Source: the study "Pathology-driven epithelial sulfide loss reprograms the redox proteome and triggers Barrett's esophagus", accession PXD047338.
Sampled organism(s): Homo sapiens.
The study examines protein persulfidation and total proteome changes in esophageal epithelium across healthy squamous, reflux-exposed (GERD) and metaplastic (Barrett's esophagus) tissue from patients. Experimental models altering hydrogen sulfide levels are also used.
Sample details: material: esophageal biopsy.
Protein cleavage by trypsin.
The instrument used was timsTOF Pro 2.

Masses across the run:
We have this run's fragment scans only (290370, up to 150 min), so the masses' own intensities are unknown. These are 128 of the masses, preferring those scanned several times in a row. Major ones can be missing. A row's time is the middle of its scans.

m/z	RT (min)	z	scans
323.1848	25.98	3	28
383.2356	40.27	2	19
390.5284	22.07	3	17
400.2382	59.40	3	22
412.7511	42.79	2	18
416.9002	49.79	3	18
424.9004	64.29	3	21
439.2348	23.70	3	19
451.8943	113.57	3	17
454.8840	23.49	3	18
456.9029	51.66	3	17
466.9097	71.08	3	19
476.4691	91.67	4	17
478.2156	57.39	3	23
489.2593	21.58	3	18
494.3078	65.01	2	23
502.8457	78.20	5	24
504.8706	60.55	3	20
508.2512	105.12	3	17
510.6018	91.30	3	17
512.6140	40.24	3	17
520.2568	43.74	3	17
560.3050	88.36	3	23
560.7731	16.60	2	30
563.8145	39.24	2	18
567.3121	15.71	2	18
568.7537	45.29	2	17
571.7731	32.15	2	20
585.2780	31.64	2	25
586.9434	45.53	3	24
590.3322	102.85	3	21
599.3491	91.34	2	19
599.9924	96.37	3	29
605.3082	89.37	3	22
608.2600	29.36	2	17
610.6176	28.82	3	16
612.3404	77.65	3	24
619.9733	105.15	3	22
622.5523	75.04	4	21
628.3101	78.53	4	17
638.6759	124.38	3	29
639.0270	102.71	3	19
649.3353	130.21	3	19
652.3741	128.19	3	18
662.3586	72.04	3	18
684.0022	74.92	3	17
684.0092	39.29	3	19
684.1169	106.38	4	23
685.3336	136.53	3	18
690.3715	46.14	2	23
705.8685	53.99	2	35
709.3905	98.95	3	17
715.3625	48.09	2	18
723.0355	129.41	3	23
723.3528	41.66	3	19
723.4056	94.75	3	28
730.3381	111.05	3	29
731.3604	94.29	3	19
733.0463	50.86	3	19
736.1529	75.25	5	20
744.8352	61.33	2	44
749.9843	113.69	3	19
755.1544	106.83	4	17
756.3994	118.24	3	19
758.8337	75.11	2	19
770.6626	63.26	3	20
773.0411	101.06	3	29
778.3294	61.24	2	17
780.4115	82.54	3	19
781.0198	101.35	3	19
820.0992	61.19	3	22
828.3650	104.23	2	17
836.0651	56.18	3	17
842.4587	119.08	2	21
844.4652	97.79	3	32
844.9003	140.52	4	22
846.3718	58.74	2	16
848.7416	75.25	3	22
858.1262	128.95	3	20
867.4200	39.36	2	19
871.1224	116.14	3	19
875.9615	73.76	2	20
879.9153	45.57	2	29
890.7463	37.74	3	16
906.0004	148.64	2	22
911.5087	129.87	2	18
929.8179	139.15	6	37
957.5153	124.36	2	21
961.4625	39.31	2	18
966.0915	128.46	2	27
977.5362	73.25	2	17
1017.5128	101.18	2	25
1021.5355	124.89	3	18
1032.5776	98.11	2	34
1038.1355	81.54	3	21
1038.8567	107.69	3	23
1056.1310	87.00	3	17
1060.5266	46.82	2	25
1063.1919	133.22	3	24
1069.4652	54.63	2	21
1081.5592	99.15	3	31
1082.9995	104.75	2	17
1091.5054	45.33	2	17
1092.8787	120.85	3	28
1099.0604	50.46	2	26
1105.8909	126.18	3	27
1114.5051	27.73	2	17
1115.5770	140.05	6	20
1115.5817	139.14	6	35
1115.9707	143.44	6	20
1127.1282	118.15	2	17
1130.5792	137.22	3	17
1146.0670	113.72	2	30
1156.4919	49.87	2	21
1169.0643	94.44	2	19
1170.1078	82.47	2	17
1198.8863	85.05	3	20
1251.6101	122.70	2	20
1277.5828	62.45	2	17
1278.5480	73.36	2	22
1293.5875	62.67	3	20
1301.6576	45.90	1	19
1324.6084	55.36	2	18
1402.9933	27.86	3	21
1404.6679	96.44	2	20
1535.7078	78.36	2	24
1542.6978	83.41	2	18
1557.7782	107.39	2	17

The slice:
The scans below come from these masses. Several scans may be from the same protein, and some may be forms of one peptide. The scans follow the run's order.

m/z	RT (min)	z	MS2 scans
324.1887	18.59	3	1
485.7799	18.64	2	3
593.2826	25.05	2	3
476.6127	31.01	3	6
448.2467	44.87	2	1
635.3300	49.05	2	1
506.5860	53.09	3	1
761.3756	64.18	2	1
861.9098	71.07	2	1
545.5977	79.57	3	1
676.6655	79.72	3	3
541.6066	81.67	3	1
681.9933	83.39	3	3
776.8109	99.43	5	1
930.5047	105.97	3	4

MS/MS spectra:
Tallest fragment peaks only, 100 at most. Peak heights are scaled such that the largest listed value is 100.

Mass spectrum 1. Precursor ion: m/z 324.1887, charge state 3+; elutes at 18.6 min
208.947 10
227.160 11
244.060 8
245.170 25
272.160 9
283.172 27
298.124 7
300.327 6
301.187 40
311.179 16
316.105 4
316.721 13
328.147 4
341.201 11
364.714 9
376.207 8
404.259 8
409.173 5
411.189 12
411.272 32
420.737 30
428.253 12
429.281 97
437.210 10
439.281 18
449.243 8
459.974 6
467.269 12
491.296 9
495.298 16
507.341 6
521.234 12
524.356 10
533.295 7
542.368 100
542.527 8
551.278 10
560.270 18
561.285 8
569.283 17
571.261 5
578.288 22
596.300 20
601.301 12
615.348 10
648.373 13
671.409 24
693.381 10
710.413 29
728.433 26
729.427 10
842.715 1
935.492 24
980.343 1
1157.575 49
First choice: LEGELKGPK
Posterior probability: 99%
Explained peaks: 272.160 a3 | 301.187 y3 | 364.714 y7^2 | 411.189 b4-H2O | 411.272 y4-H2O | 428.253 internal GELK | 429.281 y4 | 542.368 y5 | 671.409 y6 | 710.413 y7-H2O | 728.433 y7

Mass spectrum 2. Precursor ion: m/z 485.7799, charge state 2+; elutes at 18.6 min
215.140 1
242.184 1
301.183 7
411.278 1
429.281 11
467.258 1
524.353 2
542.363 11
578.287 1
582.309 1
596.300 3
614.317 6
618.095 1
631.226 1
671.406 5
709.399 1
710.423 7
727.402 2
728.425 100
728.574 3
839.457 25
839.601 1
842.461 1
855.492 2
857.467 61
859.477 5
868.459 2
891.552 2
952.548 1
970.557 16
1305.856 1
Same neutral mass as scan 1, at another charge and at about the same time. Shared peaks include scan 1's y3, y4, y5, y6 and y7.
First choice: LEGELKGPK
Posterior probability: 99%
Explained peaks: 215.140 a2 | 242.184 internal LK | 301.183 y3 | 429.281 y4 | 542.363 y5 | 671.406 y6 | 710.423 y7-H2O | 727.402 b7 | 728.425 y7 | 839.457 y8-H2O | 857.467 y8 | 970.557 precursor

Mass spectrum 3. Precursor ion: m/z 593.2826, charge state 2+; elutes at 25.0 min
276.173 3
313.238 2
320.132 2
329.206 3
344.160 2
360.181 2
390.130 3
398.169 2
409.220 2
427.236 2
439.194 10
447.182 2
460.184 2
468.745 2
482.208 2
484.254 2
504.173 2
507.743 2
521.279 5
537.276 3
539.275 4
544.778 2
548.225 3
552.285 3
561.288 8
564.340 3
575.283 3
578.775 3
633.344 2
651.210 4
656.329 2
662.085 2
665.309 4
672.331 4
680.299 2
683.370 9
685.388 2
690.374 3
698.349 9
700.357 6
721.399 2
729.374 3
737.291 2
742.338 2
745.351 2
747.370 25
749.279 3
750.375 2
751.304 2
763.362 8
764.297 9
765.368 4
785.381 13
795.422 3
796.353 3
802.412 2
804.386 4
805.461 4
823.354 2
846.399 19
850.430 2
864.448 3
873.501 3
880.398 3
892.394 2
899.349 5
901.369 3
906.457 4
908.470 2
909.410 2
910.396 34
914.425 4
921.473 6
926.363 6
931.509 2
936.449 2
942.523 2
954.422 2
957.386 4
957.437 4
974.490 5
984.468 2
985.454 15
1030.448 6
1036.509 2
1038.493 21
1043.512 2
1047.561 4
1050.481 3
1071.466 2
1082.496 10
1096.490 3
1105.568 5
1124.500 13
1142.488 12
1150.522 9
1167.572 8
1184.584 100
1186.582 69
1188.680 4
First choice: FKM[+31.9898]PEM[+15.9949]NIK
Posterior probability: 90%
Explained peaks: 276.173 b2 | 439.194 b3 | 447.182 y7-NH3^2 | 521.279 y4 | 561.288 precursor-CH4SO^2 | 665.309 b5 | 683.370 y6-CH4SO | 729.374 y6-H2O | 747.370 y6 | 846.399 y7-CH4SO | 892.394 y7-H2O | 910.396 y7 | 926.363 b7 | 974.490 y8-CH4SO | 1038.493 y8

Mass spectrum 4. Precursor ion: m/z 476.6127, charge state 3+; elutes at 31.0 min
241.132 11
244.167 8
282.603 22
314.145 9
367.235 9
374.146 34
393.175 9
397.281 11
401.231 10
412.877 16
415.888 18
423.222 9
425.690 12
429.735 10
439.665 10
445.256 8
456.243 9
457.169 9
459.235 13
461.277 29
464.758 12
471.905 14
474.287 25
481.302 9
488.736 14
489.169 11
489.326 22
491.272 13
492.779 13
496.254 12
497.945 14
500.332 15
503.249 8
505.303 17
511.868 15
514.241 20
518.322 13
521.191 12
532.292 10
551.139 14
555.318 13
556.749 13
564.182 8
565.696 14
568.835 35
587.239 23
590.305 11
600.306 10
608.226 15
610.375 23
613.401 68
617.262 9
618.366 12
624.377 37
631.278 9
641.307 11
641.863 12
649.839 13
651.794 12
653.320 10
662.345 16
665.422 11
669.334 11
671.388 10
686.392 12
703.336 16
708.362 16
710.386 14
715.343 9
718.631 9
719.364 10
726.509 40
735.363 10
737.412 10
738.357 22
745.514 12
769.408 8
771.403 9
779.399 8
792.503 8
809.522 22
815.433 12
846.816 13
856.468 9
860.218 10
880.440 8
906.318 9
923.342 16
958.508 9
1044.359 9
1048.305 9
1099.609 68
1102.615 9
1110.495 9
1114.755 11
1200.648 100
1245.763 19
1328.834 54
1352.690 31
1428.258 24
First choice: VKTPEM[+15.9949]IIQKPK
Posterior probability: 98%
Explained peaks: 244.167 y2 | 456.243 b8-NH3^2 | 464.758 b8^2 | 492.779 y8-H2O^2 | 555.318 b5 | 613.401 y5 | 809.522 y7-CH4SO | 815.433 b7 | 1099.609 y9 | 1200.648 y10

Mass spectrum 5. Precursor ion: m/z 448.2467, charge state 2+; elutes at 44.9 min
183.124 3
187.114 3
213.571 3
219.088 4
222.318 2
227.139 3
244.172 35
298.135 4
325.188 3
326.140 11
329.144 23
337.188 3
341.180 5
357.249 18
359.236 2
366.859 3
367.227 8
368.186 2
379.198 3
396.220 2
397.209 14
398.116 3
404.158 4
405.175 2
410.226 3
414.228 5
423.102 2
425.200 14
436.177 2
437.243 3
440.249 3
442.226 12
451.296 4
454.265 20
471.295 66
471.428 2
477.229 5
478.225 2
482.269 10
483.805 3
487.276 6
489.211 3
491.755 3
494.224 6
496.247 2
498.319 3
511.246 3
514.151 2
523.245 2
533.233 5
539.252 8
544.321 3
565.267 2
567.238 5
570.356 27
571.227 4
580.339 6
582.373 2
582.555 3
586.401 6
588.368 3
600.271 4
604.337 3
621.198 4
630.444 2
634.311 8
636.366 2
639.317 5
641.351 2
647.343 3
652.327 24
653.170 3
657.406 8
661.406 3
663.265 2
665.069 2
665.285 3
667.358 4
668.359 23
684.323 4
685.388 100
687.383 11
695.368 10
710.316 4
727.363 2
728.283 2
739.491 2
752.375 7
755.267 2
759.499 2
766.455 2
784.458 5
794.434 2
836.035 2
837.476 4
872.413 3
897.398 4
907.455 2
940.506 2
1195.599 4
First choice: [-18.0106]-EVDVNLPK
Posterior probability: 90%
Explained peaks: 227.139 y2-NH3 | 298.135 a3 | 325.188 internal NLP | 326.140 b3 | 329.144 internal DVN | 357.249 y3 | 397.209 a4 | 425.200 b4 | 454.265 y4-NH3 | 471.295 y4 | 539.252 b5 | 570.356 y5 | 634.311 b6-H2O | 652.327 b6 | 668.359 y6-NH3 | 685.388 y6 | 766.455 y7-H2O | 784.458 y7

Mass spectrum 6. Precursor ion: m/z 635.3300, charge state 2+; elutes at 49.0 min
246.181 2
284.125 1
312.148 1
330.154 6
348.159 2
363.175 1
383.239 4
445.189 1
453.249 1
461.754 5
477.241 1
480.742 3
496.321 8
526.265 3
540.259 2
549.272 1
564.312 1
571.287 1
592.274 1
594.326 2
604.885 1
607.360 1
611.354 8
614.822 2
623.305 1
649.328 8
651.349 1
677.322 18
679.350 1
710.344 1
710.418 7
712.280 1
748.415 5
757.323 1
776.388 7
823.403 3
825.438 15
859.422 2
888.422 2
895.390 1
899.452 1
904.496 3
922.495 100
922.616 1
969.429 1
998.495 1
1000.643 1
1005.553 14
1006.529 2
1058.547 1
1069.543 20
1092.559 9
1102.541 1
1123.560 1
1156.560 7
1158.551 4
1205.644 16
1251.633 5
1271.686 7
First choice: ISM[+15.9949]PDVDLHVK
Posterior probability: 99%
Explained peaks: 246.181 y2 | 330.154 b3-H2O | 348.159 b3 | 383.239 y3 | 453.249 y8-NH3^2 | 461.754 y8^2 | 496.321 y4 | 526.265 y9-H2O^2 | 594.326 y5-NH3 | 611.354 y5 | 677.322 internal PDVDLH | 710.418 y6 | 825.438 y7 | 904.496 y8-H2O | 922.495 y8 | 1069.543 y9 | 1123.560 b10 | 1156.560 y10

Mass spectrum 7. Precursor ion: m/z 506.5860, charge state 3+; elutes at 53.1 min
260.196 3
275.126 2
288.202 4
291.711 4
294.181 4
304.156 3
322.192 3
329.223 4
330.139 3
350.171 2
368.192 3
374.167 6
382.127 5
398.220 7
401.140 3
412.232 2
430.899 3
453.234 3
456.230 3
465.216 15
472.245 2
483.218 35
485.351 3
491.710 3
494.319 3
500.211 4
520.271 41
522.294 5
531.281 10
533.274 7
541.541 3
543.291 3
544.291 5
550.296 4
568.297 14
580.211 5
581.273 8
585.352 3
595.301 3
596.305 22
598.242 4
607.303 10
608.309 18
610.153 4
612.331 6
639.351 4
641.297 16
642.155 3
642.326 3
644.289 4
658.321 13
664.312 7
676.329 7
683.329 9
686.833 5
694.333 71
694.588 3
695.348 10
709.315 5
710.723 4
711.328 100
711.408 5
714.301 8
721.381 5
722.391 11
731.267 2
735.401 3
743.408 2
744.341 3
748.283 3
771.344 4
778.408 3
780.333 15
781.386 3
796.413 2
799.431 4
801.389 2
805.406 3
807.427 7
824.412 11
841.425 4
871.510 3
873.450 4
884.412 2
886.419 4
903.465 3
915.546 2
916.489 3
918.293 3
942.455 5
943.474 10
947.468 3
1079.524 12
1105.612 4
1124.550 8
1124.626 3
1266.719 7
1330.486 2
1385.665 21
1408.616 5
First choice: [-18.0106]-EGAKDIDISSPEFK
Posterior probability: 75%
Could also be: another sequence or form, 25%
Explained peaks: 294.181 y2 | 304.156 y5^2 | 368.192 b4 | 374.167 internal PEF | 456.230 b9^2 | 465.216 b5-H2O | 483.218 b5 | 520.271 y4 | 596.305 b6 | 607.303 y5 | 676.329 y6-H2O | 683.329 a7 | 694.333 y6 | 695.348 y13-NH3^2 | 711.328 b7 | 796.413 a8 | 807.427 y7 | 824.412 b8

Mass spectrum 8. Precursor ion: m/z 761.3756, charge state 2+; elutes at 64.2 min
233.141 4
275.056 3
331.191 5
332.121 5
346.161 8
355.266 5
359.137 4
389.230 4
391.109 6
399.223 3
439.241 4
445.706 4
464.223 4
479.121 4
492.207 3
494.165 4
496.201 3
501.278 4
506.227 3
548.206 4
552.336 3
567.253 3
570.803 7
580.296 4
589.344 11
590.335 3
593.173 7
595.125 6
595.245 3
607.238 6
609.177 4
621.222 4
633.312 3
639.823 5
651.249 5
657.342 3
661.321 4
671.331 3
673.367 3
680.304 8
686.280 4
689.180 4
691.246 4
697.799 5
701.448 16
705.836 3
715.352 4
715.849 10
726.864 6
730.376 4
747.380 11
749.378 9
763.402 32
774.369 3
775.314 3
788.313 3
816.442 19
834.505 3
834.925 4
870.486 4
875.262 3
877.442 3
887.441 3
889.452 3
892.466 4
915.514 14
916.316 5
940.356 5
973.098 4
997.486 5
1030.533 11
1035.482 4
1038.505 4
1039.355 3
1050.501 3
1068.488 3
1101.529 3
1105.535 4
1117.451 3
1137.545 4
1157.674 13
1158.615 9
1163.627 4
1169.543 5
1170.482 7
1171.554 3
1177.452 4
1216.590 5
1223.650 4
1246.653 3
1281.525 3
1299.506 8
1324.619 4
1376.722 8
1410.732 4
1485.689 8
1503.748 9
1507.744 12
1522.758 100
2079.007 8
First choice: ISM[+31.9898]QDVDLSLGSPK
Posterior probability: 40%
Could also be: another sequence or form, 60%
Explained peaks: 331.191 y3 | 492.207 b4 | 570.803 y11-H2O^2 | 607.238 b5 | 661.321 y12^2 | 816.442 y8 | 915.514 y9 | 1030.533 y10 | 1158.615 y11

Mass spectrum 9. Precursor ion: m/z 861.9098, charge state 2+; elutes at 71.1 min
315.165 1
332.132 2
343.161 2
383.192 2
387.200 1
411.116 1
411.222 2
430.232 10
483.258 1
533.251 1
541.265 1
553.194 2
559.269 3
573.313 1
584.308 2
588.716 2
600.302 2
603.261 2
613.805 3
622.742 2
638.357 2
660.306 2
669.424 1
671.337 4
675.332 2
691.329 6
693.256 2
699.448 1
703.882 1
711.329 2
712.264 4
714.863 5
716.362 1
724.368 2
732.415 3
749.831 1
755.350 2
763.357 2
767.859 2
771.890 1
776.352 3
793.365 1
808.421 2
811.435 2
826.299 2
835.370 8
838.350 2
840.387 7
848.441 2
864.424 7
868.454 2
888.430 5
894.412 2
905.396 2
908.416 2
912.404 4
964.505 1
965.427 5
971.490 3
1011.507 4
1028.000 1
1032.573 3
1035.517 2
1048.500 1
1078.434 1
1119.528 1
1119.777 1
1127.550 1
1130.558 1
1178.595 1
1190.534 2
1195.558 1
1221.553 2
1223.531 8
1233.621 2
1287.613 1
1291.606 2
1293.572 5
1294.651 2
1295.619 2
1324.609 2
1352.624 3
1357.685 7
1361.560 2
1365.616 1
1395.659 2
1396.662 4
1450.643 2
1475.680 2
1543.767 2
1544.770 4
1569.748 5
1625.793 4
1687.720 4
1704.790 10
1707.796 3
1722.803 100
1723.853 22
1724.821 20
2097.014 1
First choice: IDVTAPDVSIEEPEGK, carrying an aluminium ion in place of three protons (+23.958 Da) at an undetermined site
Posterior probability: 40%
Could also be: another sequence or form, 60%
Explained peaks: 315.165 y3-H2O | 411.222 b4-H2O | 430.232 y4 | 541.265 y5-H2O | 559.269 y5 | 603.261 y11-H2O^2 | 835.370 b8 | 888.430 y8 | 1223.531 y11 | 1293.572 b12 | 1722.803 precursor

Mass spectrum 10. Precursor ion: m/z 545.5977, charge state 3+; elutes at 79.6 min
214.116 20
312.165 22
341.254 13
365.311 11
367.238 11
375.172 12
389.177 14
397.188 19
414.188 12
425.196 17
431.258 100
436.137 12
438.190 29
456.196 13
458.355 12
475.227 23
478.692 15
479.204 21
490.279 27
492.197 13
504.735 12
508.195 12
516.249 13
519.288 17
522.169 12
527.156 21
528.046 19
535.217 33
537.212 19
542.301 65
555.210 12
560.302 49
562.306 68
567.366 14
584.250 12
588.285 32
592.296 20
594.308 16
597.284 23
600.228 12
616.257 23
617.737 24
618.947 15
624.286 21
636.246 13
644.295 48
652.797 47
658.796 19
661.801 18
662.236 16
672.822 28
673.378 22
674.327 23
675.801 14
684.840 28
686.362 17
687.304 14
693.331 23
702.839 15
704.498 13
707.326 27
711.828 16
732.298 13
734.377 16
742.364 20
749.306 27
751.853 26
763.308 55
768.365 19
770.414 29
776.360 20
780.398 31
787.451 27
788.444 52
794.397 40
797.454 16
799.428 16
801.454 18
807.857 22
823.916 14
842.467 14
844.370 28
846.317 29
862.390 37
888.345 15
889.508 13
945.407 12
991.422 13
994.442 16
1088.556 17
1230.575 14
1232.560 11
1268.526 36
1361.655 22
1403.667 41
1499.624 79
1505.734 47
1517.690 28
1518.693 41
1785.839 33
First choice: VNVEAPDVNLEGLGGK with an aluminium ion in place of three protons (+23.958 Da); the site is not settled
Posterior probability: 90%
Explained peaks: 214.116 b2 | 425.196 b4-NH3 | 431.258 y5 | 504.735 y10-NH3^2 | 542.301 y6-H2O | 560.302 y6 | 588.285 y12-H2O^2 | 592.296 b6-H2O | 597.284 y12^2 | 652.797 y13-H2O^2 | 661.801 y13^2 | 673.378 y7 | 702.839 y14-NH3^2 | 749.306 b7 | 768.365 y15^2 | 770.414 y8-NH3 | 945.407 b9-NH3 | 1403.667 y14-H2O | 1517.690 y15-H2O | 1518.693 y15-NH3

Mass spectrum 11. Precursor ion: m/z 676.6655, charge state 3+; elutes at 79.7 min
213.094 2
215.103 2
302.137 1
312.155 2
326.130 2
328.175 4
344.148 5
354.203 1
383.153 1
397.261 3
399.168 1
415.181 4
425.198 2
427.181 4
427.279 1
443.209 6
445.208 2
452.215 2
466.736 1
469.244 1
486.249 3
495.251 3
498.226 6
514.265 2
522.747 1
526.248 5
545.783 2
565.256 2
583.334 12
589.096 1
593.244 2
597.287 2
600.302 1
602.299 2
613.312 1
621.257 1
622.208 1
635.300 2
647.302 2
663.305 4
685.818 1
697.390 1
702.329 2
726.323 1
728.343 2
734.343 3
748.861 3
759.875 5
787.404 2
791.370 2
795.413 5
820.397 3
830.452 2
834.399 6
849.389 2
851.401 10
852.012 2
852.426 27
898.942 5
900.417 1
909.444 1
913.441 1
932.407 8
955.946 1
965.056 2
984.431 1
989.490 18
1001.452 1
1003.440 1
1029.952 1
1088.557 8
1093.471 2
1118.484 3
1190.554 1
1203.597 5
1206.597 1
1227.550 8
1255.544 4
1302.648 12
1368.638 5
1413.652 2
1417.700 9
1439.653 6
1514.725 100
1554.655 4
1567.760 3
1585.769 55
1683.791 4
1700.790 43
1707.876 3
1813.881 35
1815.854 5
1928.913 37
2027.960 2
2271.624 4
First choice: VDIDAPDVDVHGPDWHLK
Posterior probability: 99%
Explained peaks: 215.103 b2 | 312.155 internal PDV | 397.261 y3 | 399.168 internal PDW | 415.181 internal DIDA | 425.198 b4-H2O | 427.181 internal PDVD | 443.209 b4 | 486.249 y8-H2O^2 | 495.251 y8^2 | 526.248 internal PDVDV | 583.334 y4 | 602.299 y10^2 | 663.305 internal PDVDVH | 726.323 b7 | 748.861 y13-H2O^2 | 795.413 y6 | 852.426 y7 | 898.942 y16-NH3^2 | 955.946 y17-H2O^2 | 989.490 y8 | 1088.557 y9 | 1203.597 y10 | 1302.648 y11 | 1417.700 y12 | 1514.725 y13 | 1567.760 y14-H2O | 1585.769 y14 | 1683.791 y15-NH3 | 1700.790 y15 | 1813.881 y16 | 1928.913 y17

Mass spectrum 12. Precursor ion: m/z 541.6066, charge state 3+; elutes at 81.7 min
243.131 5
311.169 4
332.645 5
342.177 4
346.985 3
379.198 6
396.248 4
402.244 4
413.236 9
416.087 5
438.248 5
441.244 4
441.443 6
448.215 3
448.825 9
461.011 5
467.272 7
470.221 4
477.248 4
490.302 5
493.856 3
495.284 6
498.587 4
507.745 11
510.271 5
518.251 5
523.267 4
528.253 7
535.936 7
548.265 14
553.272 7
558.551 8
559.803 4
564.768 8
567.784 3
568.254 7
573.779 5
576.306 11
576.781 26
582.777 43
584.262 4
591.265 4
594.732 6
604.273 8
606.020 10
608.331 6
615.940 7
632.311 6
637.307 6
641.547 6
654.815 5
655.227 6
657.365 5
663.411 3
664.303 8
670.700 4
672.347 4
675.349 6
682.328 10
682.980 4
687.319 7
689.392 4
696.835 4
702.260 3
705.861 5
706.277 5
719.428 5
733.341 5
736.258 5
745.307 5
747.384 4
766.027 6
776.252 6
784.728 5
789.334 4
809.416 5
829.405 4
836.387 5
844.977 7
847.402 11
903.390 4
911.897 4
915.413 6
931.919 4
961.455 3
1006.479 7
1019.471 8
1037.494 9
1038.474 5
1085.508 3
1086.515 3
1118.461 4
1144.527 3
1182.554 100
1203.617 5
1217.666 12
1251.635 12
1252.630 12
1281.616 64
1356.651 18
First choice: GGVQVPAVDISSSLGGR and an aluminium ion in place of three protons (+23.958 Da), position not fixed by the fragments
Posterior probability: 90%
Explained peaks: 342.177 b4 | 402.244 y4 | 441.244 b5 | 507.745 y10^2 | 535.936 precursor-NH3^3 | 576.306 y6 | 582.777 y12-H2O^2 | 632.311 y13-H2O^2 | 696.835 y14-NH3^2 | 847.402 b9 | 915.413 y9 | 1085.508 y11 | 1086.515 y11 M+1 | 1182.554 y12 | 1281.616 y13

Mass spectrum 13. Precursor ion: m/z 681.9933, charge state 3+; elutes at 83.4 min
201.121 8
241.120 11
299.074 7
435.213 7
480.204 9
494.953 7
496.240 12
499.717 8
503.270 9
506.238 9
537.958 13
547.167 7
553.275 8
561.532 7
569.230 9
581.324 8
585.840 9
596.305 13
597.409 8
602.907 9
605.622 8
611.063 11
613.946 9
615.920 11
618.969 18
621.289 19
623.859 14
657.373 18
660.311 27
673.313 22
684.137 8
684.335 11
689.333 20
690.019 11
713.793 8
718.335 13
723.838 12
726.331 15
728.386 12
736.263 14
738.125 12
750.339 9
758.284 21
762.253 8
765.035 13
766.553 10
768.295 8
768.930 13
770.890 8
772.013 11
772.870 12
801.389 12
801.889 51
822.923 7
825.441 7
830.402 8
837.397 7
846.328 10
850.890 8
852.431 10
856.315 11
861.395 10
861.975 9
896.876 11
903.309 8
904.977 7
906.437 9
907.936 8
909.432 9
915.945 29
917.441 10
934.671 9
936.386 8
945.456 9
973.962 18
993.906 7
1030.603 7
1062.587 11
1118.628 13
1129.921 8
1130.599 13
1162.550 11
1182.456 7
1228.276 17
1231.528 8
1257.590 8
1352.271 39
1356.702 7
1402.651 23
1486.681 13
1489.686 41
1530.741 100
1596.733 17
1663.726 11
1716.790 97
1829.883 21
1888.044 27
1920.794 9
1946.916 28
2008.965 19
First choice: VDIDAPDVDVH[+15.9949]GPDWHLK
Posterior probability: 15%
Could also be: VDIDAPDVDVHGPDW[+15.9949]HLK, 15%; another sequence or form, 70%
Localization is not certain.
Explained peaks for the first candidate: 496.240 b5-H2O | 726.331 b7 | 801.389 y14^2 | 852.431 y7 | 906.437 y16-H2O^2 | 1530.741 y13 | 1716.790 y15 | 1829.883 y16

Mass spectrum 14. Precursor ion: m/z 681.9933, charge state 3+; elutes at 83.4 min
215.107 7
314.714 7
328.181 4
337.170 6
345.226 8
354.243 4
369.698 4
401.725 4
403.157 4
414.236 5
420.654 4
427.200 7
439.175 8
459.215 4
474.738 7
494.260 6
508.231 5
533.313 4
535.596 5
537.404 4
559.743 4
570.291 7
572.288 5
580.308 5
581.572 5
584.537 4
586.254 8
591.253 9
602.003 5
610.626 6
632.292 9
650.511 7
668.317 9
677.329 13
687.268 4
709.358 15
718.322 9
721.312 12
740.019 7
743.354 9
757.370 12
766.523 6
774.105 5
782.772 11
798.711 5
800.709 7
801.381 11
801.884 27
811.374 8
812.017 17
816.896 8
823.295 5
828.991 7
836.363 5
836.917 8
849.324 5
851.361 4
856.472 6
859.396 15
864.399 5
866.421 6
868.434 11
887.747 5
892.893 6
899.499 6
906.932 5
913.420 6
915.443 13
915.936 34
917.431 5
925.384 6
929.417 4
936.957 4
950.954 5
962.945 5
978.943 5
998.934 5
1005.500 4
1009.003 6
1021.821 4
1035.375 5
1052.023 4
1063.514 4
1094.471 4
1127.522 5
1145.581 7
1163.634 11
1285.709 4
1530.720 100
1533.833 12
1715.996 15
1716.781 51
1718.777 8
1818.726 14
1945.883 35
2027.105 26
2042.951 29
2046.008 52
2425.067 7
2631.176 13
First choice: VDIDAPDVDVHGPDW[+15.9949]HLK
Posterior probability: 30%
Could also be: VDIDAPDVDVHGP[+15.9949]DWHLK, 5%; another sequence or form, 65%
Localization is not certain.
Explained peaks for the first candidate: 328.181 b3 | 610.626 y16^3 | 757.370 y13-NH3^2 | 801.381 y14^2 | 868.434 y7 | 892.893 b16^2 | 906.932 y16-NH3^2 | 915.443 y16^2 | 1005.500 y8 | 1530.720 y13 | 1716.781 y15

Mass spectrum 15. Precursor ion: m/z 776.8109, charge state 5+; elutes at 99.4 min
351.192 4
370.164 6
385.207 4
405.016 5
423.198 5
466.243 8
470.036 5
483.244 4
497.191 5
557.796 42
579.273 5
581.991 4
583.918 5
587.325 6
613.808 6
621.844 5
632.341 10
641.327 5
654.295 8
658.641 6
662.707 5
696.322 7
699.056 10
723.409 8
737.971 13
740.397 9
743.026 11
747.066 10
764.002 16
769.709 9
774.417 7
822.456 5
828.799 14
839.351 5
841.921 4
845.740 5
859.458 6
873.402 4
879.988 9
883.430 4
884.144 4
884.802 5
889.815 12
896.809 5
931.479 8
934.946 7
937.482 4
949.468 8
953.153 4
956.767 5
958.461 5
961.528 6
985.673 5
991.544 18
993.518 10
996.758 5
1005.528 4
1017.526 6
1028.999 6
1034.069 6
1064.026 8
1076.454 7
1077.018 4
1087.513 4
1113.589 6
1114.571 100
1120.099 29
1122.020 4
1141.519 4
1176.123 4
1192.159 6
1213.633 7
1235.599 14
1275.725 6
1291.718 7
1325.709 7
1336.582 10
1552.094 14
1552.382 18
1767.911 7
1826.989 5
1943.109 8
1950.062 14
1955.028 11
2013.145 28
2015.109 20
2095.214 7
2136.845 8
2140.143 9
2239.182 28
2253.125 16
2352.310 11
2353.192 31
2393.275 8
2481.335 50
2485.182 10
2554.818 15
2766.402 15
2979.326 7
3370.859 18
First choice: VSAPEVSVGHKGGKPGLTIQAPQLEVSVPSANIEGLEGK
Posterior probability: 60%
Could also be: another sequence or form, 40%
Explained peaks: 557.796 y11^2 | 747.066 b23^3 | 859.458 y8 | 889.815 b27^3 | 1017.526 y10 | 1114.571 y11 | 1120.099 b23^2 | 1213.633 y12 | 1325.709 b27-NH3^2 | 1943.109 b20 | 2239.182 b23 | 2352.310 b24 | 2393.275 y23 | 2481.335 b25

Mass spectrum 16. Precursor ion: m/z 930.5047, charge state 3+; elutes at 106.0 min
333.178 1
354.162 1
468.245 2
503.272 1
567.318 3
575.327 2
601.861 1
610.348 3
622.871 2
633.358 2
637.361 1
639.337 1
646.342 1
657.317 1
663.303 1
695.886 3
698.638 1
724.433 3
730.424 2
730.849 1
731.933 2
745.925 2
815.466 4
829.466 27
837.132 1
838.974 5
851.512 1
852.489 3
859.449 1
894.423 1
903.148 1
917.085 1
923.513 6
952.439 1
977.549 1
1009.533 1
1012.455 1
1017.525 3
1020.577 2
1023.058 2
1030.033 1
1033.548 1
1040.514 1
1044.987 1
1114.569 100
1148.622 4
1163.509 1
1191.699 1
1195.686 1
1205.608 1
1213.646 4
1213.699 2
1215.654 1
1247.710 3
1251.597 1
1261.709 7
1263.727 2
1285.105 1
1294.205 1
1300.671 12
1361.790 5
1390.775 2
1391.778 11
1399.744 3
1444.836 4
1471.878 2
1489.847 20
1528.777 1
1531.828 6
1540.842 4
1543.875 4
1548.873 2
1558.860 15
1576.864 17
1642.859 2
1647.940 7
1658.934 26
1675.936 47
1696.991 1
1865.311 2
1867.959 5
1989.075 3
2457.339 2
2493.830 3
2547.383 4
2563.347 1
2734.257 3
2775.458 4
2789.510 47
First choice: GGKPGLTIQAPQLEVSVPSANIEGLEGK
Posterior probability: 99%
Explained peaks: 333.178 y3 | 468.245 internal PQLE | 695.886 b14^2 | 724.433 b8 | 829.466 b17-H2O^2 | 852.489 b9 | 859.449 y8 | 923.513 b10 | 1017.525 y10 | 1020.577 b11 | 1023.058 b21^2 | 1033.548 y20^2 | 1114.569 y11 | 1148.622 b12 | 1213.646 y12 | 1261.709 b13 | 1300.671 y13 | 1390.775 b14 | 1399.744 y14 | 1489.847 b15 | 1528.777 y15 | 1548.873 a16 | 1558.860 b16-H2O | 1576.864 b16 | 1647.940 a17 | 1658.934 b17-NH3 | 1675.936 b17 | 2457.339 b25 | 2547.383 y25 | 2789.510 precursor

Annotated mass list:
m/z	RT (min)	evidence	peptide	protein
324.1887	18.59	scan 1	LEGELKGPK	AHNAK
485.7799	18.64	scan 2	LEGELKGPK	AHNAK
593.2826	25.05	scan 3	FKM[+31.9898]PEM[+15.9949]NIK	AHNAK
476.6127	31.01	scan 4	VKTPEM[+15.9949]IIQKPK	AHNAK
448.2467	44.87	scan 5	[-18.0106]-EVDVNLPK	AHNAK
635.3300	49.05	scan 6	ISM[+15.9949]PDVDLHVK	AHNAK
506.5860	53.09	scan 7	[-18.0106]-EGAKDIDISSPEFK (uncertain)	AHNAK, if the peptide is right
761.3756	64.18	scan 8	ISM[+31.9898]QDVDLSLGSPK (only a guess)	AHNAK, if the peptide is right
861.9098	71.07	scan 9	IDVTAPDVSIEEPEGK + an aluminium ion in place of three protons (+23.958 Da) (site open) (only a guess)	AHNAK, if the peptide is right
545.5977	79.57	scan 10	VNVEAPDVNLEGLGGK plus an aluminium ion in place of three protons (+23.958 Da), site not determined	AHNAK
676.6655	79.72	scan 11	VDIDAPDVDVHGPDWHLK	AHNAK
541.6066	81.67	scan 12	GGVQVPAVDISSSLGGR, carrying an aluminium ion in place of three protons (+23.958 Da) at an undetermined site	AHNAK
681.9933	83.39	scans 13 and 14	VDIDAPDVDVHGPDW[+15.9949]HLK (only a guess)	AHNAK, if the peptide is right
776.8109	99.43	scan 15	VSAPEVSVGHKGGKPGLTIQAPQLEVSVPSANIEGLEGK (uncertain)	AHNAK, if the peptide is right
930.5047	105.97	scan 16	GGKPGLTIQAPQLEVSVPSANIEGLEGK	AHNAK

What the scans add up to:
- Scans 1, 2, 3, 4, 5, 6, 10, 11, 12 and 16: 9 peptides of Neuroblast differentiation-associated protein AHNAK (AHNAK, Q09666). These scans cover residues 271-287, 342-369, 488-499, 664-679, 697-707, 722-748, 768-775 and 806-814 of its 5890 residues. Scans 7, 8, 9, 13, 14 and 15 may belong here too.